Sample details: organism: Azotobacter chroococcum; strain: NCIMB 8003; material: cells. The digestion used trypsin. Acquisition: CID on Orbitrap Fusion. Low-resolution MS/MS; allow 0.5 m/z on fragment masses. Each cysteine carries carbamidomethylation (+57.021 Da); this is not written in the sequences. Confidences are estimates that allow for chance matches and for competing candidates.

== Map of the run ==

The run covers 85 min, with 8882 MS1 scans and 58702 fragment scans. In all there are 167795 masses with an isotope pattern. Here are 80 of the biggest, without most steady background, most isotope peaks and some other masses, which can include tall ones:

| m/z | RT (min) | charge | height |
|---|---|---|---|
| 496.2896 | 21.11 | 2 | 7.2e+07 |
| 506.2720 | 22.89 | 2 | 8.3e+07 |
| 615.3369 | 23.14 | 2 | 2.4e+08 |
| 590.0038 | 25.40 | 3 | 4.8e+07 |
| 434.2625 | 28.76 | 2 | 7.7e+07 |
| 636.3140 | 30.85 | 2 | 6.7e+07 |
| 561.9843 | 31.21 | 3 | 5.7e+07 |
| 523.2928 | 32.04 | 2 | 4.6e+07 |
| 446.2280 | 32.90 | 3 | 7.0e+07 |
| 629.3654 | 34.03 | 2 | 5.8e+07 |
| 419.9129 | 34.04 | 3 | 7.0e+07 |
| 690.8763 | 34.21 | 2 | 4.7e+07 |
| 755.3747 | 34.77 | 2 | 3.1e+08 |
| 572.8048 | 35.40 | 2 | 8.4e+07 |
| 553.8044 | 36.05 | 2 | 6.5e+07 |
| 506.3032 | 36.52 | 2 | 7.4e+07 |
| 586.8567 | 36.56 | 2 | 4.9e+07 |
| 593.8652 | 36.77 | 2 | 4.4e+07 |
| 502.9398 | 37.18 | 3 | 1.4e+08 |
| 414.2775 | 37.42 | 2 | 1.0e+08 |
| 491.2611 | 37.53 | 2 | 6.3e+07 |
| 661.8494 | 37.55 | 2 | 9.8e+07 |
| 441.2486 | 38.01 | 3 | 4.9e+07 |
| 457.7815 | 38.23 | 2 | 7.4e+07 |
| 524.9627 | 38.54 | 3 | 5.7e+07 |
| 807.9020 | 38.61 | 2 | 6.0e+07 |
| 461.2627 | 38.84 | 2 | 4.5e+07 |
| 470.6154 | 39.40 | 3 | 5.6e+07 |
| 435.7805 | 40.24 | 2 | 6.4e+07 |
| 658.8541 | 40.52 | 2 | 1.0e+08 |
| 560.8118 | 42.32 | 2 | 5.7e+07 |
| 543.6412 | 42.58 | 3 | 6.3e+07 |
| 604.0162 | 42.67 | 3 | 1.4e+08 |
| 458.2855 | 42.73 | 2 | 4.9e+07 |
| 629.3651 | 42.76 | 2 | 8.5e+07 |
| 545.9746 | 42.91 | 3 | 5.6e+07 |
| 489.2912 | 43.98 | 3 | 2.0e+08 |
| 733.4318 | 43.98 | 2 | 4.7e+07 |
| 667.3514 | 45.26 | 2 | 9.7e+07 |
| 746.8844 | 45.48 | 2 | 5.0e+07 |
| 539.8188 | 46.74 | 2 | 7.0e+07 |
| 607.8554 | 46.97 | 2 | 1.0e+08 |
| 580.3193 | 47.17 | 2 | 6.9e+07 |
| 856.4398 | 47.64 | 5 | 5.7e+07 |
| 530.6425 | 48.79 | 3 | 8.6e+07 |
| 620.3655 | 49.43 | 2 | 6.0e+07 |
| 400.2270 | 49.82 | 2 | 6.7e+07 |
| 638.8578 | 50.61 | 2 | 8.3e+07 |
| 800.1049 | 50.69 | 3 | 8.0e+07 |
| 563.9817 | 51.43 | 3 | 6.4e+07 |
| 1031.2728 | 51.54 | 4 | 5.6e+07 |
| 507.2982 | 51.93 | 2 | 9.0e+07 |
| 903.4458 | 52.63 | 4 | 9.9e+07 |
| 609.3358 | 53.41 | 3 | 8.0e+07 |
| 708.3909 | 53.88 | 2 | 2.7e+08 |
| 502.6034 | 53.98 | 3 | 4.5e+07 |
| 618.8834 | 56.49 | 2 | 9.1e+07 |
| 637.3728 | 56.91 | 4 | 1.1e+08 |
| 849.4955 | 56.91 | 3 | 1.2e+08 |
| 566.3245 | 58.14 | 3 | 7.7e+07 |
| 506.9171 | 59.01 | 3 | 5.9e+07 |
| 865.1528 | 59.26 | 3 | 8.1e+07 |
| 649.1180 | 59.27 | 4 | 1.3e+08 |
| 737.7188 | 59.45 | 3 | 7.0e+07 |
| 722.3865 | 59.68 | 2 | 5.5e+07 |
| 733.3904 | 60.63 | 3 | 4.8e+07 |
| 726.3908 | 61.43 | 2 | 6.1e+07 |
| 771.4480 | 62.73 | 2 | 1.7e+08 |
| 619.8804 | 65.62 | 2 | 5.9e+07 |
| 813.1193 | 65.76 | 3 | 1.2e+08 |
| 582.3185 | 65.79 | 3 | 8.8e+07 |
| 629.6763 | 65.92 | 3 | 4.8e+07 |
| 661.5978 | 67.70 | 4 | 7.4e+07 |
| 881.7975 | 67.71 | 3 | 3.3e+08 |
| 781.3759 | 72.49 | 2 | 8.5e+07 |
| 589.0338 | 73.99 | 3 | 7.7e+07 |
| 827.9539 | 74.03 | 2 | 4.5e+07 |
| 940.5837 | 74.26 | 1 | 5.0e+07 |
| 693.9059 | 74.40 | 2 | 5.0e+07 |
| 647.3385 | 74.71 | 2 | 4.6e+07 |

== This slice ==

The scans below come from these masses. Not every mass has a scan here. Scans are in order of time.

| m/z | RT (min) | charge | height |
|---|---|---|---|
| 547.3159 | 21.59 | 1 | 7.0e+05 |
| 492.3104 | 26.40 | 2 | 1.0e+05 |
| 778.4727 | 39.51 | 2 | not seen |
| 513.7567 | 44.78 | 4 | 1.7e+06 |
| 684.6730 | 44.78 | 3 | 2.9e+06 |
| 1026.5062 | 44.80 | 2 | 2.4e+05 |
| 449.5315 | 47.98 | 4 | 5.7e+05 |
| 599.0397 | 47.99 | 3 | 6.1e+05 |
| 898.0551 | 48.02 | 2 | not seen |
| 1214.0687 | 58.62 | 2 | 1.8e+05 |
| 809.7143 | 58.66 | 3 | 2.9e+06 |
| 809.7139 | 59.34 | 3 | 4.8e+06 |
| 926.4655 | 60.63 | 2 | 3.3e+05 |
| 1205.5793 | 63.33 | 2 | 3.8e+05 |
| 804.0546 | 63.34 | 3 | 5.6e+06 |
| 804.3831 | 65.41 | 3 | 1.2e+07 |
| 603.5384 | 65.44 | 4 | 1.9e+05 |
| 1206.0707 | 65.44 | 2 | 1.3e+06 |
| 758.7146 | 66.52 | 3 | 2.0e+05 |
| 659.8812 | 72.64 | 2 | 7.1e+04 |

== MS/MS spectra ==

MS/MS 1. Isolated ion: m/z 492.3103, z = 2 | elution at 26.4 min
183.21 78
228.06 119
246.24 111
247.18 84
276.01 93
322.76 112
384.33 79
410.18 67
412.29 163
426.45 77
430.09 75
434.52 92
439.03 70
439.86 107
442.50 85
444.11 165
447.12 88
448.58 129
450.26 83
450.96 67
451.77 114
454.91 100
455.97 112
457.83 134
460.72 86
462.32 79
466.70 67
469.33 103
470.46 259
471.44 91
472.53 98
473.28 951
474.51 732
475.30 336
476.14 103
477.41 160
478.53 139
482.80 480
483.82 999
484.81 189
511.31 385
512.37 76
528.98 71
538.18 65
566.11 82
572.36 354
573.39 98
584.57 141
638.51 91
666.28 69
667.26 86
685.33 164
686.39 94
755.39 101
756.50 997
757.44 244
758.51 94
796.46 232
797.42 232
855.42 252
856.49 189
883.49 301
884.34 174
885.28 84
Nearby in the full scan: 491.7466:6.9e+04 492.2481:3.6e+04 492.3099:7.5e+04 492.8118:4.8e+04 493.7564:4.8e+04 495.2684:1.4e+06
Peptide call: KVALVPSGGR 0.99
Annotation: {"a4": 384.33, "b4": 412.29, "y5": 473.28, "parent-H2O^2": 482.80, "b5": 511.31, "b5 isotope": 512.37, "y6": 572.36, "y6 isotope": 573.39, "y7": 685.33, "y7 isotope": 686.39, "y8": 756.50, "y8 isotope": 757.44, "y9": 855.42}

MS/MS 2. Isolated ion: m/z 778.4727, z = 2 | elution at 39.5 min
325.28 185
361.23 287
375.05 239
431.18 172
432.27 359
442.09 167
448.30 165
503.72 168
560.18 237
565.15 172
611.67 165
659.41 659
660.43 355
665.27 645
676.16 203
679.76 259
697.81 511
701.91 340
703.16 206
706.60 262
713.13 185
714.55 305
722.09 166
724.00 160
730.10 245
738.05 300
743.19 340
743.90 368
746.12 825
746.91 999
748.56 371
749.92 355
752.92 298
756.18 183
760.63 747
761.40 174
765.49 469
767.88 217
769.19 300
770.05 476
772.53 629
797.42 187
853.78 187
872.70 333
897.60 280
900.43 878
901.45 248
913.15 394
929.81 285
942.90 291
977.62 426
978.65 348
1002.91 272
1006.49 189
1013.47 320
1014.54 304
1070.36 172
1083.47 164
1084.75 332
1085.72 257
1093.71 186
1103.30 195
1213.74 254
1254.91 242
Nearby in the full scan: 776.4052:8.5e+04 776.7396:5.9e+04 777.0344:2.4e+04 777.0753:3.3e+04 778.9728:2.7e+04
Peptide call: AASIEALKIVQKER 0.99
Annotation: {"b4-H2O": 325.28, "y3": 432.27, "y5": 659.41, "y5 isotope": 660.43, "y13^2": 743.19, "parent-H2O^2": 769.19, "y6": 772.53, "b9": 897.60, "y7": 900.43, "y7 isotope": 901.45, "y8": 1013.47, "y9": 1084.75, "y9 isotope": 1085.72, "y10": 1213.74}

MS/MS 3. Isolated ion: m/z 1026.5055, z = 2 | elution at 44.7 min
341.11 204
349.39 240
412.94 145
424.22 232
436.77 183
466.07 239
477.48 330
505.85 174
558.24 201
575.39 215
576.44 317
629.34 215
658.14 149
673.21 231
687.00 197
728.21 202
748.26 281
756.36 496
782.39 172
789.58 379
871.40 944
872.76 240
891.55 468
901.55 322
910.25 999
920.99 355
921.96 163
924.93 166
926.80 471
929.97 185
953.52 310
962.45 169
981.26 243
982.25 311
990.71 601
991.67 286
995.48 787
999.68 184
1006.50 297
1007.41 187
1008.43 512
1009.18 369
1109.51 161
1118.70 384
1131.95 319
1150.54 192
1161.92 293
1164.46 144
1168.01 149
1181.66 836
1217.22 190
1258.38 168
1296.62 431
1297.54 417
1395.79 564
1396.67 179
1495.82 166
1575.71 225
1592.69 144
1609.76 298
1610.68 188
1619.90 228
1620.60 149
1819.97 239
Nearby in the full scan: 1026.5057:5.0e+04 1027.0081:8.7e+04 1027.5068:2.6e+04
Peptide call: AKAGDDVVDAEFEEVKDSK 0.99
Annotation: {"y3": 349.39, "y4": 477.48, "b6": 558.24, "y5": 576.44, "a7": 629.34, "y13^2": 748.26, "b8": 756.36, "b9": 871.40, "y16^2": 891.55, "b17^2": 910.25, "y17^2": 926.80, "b18^2": 953.52, "y10": 1181.66, "y11": 1296.62, "y11 isotope": 1297.54, "y12": 1395.79, "y12 isotope": 1396.67, "b15": 1575.71, "y14-NH3": 1592.69, "y14": 1609.76, "y14 isotope": 1610.68}

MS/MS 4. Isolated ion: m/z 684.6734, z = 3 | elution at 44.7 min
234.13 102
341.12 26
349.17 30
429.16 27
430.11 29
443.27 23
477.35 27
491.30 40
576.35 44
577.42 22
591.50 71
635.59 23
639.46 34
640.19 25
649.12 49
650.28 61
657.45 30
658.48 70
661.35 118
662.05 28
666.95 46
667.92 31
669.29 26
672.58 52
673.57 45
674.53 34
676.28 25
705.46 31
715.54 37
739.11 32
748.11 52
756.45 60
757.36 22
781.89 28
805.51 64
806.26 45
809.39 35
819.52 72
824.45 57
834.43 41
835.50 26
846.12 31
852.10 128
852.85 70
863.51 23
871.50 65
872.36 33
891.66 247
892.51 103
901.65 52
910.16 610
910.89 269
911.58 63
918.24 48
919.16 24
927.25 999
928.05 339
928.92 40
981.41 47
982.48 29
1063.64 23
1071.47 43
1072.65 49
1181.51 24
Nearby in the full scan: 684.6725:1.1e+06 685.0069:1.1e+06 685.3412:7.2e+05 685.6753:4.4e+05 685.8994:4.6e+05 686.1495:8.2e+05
Same neutral mass as scan 3, in a different charge state and at about the same time. Recurring here: that scan's b17^2, y3, y4, y5, y10, y13^2, y16^2 and y17^2.
Peptide call: AKAGDDVVDAEFEEVKDSK 0.99
Annotation: {"y2": 234.13, "y3": 349.17, "b5": 443.27, "y4": 477.35, "y5": 576.35, "y5 isotope": 577.42, "y10^2": 591.50, "b7": 657.45, "y18^3": 661.35, "y6": 705.46, "y13^2": 748.11, "b8": 756.45, "b8 isotope": 757.36, "y14^2": 805.51, "y7": 834.43, "y7 isotope": 835.50, "b16^2": 852.10, "b9": 871.50, "b9 isotope": 872.36, "y16^2": 891.66, "b17^2": 910.16, "y17^2": 927.25, "y8": 981.41, "y8 isotope": 982.48, "b11": 1071.47, "y10": 1181.51}

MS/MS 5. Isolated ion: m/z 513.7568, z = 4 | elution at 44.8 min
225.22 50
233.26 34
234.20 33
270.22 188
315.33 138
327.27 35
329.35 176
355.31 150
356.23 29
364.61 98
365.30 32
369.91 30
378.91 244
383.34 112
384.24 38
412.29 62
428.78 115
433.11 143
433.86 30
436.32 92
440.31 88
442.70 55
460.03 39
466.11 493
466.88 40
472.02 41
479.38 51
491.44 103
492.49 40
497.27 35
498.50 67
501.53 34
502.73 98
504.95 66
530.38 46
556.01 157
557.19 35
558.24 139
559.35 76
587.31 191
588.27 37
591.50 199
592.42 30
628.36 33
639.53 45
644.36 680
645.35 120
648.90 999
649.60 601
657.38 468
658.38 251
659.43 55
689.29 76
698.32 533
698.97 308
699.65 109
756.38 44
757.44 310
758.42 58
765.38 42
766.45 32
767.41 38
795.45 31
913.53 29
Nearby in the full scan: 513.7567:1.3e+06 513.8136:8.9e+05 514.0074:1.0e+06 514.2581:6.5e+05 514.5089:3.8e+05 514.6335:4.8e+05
The same neutral mass as scan 4, in a different charge state and at about the same time. Shared peaks include scan 4's b7, b8 and y10^2.
Peptide call: AKAGDDVVDAEFEEVKDSK 0.90
Annotation: {"b7^2": 329.35, "b8^2": 378.91, "y11^3": 433.11, "b9^2": 436.32, "y12^3": 466.11, "y8^2": 491.44, "y9^2": 556.01, "b6": 558.24, "y10^2": 591.50, "y11^2": 648.90, "b7": 657.38, "b7 isotope": 658.38, "y12^2": 698.32, "b8": 756.38}

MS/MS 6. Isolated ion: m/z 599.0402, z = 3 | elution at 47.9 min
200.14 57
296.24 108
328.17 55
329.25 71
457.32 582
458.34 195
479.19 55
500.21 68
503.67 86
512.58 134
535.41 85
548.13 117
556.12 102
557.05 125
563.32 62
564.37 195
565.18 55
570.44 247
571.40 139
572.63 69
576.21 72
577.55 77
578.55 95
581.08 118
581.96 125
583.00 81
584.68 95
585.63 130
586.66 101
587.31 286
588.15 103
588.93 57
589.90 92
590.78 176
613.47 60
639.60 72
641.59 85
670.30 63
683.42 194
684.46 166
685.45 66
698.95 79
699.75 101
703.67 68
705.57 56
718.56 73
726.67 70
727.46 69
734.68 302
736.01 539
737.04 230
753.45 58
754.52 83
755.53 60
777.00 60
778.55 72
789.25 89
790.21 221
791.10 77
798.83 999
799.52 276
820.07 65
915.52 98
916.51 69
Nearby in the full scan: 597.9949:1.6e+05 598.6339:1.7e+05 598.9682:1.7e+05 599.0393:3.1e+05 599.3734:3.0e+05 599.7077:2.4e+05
Peptide call: AKQADIVITTALIPGRK 0.99
Annotation: {"b2": 200.14, "b3": 328.17, "y4": 457.32, "y4 isotope": 458.34, "y10^2": 535.41, "b11^2": 557.05, "y5": 570.44, "b12^2": 613.47, "y12^2": 641.59, "y6": 683.42, "y13^2": 698.95, "b14^2": 718.56, "y14^2": 734.68, "y7": 754.52, "y15^2": 798.83}

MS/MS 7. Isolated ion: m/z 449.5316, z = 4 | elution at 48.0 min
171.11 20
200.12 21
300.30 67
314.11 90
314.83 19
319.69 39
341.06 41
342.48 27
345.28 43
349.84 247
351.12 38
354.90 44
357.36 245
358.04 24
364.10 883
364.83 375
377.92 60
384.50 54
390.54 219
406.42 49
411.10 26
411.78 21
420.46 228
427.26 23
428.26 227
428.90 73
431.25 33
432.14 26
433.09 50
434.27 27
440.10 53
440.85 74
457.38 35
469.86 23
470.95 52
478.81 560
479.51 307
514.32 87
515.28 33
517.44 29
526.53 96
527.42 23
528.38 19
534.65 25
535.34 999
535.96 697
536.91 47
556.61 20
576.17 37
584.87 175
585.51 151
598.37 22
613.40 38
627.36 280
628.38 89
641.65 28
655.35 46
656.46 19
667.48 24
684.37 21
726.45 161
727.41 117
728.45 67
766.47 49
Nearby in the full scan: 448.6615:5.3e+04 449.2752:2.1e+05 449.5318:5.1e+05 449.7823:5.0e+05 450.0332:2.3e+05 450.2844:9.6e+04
Same neutral mass as scan 6, at another charge and at about the same time. The peaks in common include that scan's b12^2, y4 and y10^2.
Peptide call: AKQADIVITTALIPGRK 0.99
Annotation: {"a3": 300.30, "y10^3": 357.36, "b7^2": 364.10, "y11^3": 390.54, "b8^2": 420.46, "y8^2 or y12^3": 428.26, "y4": 457.38, "y9^2": 478.81, "b5": 514.32, "b5 isotope": 515.28, "y10-H2O^2": 526.53, "y10^2": 535.34, "y11^2": 584.87, "b12^2": 613.40, "b6": 627.36, "b6 isotope": 628.38, "b7": 726.45}

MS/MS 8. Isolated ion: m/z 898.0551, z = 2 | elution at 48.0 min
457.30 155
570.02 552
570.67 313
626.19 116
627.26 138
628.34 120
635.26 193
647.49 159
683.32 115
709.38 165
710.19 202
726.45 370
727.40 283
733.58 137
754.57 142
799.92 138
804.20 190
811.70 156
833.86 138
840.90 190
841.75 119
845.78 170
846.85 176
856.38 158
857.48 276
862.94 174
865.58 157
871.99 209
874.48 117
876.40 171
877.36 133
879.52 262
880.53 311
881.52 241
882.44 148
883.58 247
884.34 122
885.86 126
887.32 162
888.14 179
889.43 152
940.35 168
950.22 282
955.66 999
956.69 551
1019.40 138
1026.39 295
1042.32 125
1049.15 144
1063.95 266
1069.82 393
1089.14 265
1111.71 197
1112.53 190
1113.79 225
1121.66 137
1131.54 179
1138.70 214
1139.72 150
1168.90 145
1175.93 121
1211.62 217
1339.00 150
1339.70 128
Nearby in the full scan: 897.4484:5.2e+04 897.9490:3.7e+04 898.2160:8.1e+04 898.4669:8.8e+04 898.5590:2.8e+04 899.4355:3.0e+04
The same neutral mass as scan 7, at another charge and at about the same time. Shared peaks include that scan's b6, b7 and y4.
Peptide call: AKQADIVITTALIPGRK 0.99
Annotation: {"y4": 457.30, "y5": 570.67, "b6": 627.26, "b7-NH3": 709.38, "b7": 726.45, "y7": 754.57, "parent-H2O^2": 889.43, "y9": 956.69, "y10": 1069.82, "y11": 1168.90, "b13": 1339.00}

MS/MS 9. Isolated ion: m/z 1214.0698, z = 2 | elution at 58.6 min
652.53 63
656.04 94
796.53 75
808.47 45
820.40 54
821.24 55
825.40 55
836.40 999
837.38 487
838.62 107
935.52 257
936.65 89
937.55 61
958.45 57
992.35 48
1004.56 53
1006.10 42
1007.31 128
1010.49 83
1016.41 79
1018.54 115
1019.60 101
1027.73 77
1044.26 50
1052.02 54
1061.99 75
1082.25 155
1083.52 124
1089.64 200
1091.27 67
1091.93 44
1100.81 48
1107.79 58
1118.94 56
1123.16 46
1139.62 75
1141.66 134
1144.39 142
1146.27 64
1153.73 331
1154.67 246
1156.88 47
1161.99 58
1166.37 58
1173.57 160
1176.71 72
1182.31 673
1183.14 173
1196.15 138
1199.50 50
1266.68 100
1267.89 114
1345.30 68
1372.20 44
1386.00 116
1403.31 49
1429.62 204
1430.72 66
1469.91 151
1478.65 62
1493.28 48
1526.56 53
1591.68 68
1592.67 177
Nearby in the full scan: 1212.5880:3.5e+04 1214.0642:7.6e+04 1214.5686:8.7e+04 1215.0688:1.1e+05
Peptide call: SVDDYQ(deam)ECYLAM(ox)VPSHAVVAR 0.90
Annotation: {"y6": 652.53, "b7-H2O": 820.40, "b7-NH3": 821.24, "y8": 836.40, "y8 isotope": 837.38, "y9": 935.52, "y9 isotope": 936.65, "y17^2": 1006.10, "b9-NH3": 1144.39, "y11": 1153.73, "y11 isotope": 1154.67, "y12": 1266.68, "y13": 1429.62, "y13 isotope": 1430.72, "b13": 1591.68}

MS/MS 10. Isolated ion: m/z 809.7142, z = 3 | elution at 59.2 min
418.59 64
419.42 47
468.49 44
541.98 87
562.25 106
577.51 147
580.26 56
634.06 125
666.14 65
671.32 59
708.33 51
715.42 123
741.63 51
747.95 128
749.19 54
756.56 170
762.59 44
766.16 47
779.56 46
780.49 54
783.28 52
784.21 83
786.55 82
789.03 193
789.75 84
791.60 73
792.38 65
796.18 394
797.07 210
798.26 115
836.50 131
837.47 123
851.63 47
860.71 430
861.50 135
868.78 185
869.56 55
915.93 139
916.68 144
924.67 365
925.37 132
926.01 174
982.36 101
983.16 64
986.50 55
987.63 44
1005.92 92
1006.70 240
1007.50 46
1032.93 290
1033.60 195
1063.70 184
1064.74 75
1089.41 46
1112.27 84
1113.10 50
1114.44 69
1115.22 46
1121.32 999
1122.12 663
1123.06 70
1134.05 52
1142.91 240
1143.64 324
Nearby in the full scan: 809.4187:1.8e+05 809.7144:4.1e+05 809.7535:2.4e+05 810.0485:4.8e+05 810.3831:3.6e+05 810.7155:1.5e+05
Peptide call: SVDDYQ(deam)ECYLAM(ox)VPSHAVVAR 0.30
Annotation: {"y10^2": 541.98, "b5-H2O": 562.25, "y11^2": 577.51, "b5": 580.26, "y12^2": 634.06, "y13^2": 715.42, "y19^3": 747.95, "y14-H2O^2": 786.55, "y8": 836.50, "y16^2": 924.67, "y17^2": 1005.92, "b18-H2O^2": 1032.93, "y18^2": 1063.70, "y19^2": 1121.32}

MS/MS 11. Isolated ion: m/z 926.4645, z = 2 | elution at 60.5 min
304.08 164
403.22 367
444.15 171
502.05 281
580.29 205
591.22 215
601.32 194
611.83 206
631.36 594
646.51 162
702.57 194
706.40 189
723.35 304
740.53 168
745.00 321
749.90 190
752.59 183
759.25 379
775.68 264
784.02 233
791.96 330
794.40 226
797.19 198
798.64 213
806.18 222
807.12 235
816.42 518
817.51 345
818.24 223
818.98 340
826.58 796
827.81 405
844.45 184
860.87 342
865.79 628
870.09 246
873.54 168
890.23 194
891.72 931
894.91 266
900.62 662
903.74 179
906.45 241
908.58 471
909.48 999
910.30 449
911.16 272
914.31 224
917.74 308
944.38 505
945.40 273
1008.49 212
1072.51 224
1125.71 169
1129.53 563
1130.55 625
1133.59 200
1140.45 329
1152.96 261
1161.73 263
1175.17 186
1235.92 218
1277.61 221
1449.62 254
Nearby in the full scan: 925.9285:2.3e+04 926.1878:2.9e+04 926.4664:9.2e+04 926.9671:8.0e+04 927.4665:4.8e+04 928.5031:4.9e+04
Peptide call: SLGGFNFGQQGGAEVVER 0.99
Annotation: {"y2": 304.08, "y3": 403.22, "b5-H2O": 444.15, "y5": 631.36, "b7-NH3": 706.40, "b7": 723.35, "y7": 759.25, "y8": 816.42, "y8 isotope": 817.51, "y16^2": 826.58, "parent-H2O^2": 917.74, "y9": 944.38, "y9 isotope": 945.40, "a10": 1008.49, "y10": 1072.51, "y11": 1129.53, "b15": 1449.62}

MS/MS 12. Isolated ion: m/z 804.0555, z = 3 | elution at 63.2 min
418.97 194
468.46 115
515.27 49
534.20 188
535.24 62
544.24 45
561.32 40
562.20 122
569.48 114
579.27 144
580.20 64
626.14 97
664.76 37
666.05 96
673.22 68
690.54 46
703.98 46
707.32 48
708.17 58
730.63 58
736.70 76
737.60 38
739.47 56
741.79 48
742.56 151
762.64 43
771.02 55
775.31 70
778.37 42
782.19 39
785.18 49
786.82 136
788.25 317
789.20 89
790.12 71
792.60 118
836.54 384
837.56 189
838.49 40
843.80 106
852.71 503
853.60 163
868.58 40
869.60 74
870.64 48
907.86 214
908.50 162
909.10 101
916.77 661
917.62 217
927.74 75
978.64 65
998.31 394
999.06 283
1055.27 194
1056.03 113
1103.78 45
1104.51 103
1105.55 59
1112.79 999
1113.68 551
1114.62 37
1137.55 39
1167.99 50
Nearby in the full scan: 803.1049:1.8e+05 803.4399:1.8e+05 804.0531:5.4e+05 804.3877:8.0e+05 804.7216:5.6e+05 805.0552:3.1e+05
Peptide call: SVDDYQECYLAMVPSHAVVAR 0.99
Annotation: {"y8^2": 418.97, "y9^2": 468.46, "y5": 515.27, "y10^2": 534.20, "b5-H2O": 562.20, "y11^2": 569.48, "y12^2": 626.14, "y13^2": 707.32, "b6": 708.17, "y7": 739.47, "b13^2": 788.25, "y8 or b14^2": 836.54, "y18^2": 1055.27, "y19^2": 1112.79, "y11": 1137.55}

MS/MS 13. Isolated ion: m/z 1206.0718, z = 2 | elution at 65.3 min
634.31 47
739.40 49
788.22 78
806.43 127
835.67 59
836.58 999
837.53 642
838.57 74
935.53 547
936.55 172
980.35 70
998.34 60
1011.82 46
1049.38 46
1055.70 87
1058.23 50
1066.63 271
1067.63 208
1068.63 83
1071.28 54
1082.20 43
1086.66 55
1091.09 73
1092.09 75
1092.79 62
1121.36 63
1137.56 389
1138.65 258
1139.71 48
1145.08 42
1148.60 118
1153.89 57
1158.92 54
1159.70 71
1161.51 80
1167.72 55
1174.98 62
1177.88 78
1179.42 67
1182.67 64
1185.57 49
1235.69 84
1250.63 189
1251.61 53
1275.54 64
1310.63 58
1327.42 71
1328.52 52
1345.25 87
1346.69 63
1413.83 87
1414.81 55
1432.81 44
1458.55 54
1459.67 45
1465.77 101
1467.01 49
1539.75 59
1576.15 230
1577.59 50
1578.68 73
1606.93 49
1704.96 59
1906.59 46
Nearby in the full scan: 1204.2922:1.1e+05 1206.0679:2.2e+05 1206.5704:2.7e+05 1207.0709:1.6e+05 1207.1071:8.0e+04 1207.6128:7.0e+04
Compared with scan 12, this peptide measures about 0.98 Da heavier. Shared peaks include that scan's y7, y11 and y18^2.
Peptide call: SVDDYQ(deam)ECYLAMVPSHAVVAR 0.85
Annotation: {"y7": 739.40, "y8": 836.58, "y8 isotope": 837.53, "y9": 935.53, "y9 isotope": 936.55, "b8-H2O": 980.35, "b8": 998.34, "y18^2": 1055.70, "y10": 1066.63, "y10 isotope": 1067.63, "y11": 1137.56, "y11 isotope": 1138.65, "b9": 1161.51, "y12": 1250.63, "y12 isotope": 1251.61, "b11-H2O": 1327.42, "y13": 1413.83, "y13 isotope": 1414.81, "b12-H2O": 1458.55}

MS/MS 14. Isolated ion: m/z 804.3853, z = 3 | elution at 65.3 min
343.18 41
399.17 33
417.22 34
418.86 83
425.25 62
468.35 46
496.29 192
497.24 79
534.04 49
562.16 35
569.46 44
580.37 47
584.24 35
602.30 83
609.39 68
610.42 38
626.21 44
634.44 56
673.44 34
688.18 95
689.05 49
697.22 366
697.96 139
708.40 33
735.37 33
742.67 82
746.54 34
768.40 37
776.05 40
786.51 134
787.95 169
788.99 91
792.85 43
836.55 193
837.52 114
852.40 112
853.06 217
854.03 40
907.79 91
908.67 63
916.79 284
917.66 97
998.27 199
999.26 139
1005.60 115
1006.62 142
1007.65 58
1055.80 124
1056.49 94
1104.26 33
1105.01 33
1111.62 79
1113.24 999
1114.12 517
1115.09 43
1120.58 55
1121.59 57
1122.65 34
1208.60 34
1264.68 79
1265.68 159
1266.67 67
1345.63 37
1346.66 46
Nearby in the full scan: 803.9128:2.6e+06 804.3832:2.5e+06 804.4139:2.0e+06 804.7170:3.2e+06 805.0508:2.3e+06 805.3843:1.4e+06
Peptide call: unidentified

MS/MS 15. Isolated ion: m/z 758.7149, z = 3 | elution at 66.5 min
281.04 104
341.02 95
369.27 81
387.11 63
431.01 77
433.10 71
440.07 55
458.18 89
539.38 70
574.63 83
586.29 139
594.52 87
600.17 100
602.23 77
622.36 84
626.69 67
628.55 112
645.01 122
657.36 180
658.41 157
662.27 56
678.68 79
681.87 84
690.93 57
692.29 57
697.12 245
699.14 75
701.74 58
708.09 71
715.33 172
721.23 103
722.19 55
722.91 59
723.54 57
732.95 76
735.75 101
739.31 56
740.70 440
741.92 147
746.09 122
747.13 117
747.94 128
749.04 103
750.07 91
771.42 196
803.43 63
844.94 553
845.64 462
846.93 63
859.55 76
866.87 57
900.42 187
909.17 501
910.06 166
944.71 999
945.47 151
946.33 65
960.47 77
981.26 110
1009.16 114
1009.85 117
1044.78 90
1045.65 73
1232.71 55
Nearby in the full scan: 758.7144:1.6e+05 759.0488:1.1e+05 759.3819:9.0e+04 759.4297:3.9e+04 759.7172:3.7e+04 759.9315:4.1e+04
Peptide call: ADAEAQFLDNLAGVSDPEQKR 0.99
Annotation: {"b4-H2O": 369.27, "b4": 387.11, "b5": 458.18, "b6": 586.29, "y5 or y12^2": 657.36, "b7-H2O or y13^2": 715.33, "y14^2": 771.42, "y15^2": 844.94, "y7": 859.55, "y16^2": 909.17, "y17^2": 944.71, "y18^2": 1009.16, "y19^2": 1044.78}

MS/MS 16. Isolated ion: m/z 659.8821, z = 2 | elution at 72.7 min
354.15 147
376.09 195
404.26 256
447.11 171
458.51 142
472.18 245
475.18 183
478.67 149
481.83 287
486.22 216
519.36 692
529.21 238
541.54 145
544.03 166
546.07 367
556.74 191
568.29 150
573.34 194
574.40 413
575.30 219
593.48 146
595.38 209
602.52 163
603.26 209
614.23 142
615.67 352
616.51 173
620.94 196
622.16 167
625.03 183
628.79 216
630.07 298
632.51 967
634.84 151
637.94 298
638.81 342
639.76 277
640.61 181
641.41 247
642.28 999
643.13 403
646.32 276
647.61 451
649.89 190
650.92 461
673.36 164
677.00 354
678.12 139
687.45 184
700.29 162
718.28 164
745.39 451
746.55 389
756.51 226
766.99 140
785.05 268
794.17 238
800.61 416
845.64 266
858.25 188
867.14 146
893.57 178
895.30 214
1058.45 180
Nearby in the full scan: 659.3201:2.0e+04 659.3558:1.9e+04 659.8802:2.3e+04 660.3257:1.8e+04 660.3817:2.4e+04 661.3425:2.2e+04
Peptide call: FIDVVLLDTAGR 0.70 or FIDVVILDTAGR 0.25
I/L variants: identical fragment masses.
Annotation for the first candidate: {"y4": 404.26, "y5": 519.36, "b5": 574.40, "y6": 632.51, "parent-H2O^2": 650.92, "b6": 687.45, "y7": 745.39, "b7": 800.61}

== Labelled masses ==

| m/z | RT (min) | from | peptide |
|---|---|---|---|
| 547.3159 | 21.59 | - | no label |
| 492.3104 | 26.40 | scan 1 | KVALVPSGGR |
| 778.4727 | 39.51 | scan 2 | AASIEALKIVQKER |
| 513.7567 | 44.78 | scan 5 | AKAGDDVVDAEFEEVKDSK |
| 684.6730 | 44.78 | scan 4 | AKAGDDVVDAEFEEVKDSK |
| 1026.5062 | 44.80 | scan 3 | AKAGDDVVDAEFEEVKDSK |
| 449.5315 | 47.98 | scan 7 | AKQADIVITTALIPGRK |
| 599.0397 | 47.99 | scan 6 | AKQADIVITTALIPGRK |
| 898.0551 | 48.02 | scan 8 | AKQADIVITTALIPGRK |
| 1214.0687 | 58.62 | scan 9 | SVDDYQ(deam)ECYLAM(ox)VPSHAVVAR |
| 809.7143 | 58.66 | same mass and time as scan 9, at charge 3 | SVDDYQ(deam)ECYLAM(ox)VPSHAVVAR |
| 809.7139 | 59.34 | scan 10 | SVDDYQ(deam)ECYLAM(ox)VPSHAVVAR (only a guess) |
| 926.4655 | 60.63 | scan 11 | SLGGFNFGQQGGAEVVER |
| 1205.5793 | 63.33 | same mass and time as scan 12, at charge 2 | SVDDYQECYLAMVPSHAVVAR |
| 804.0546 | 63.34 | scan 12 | SVDDYQECYLAMVPSHAVVAR |
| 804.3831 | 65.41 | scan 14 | no label |
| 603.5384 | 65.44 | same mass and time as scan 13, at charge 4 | SVDDYQ(deam)ECYLAMVPSHAVVAR |
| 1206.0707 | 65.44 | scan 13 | SVDDYQ(deam)ECYLAMVPSHAVVAR |
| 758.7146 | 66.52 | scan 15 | ADAEAQFLDNLAGVSDPEQKR |
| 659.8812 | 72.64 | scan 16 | FIDVVLLDTAGR (I or L uncertain) |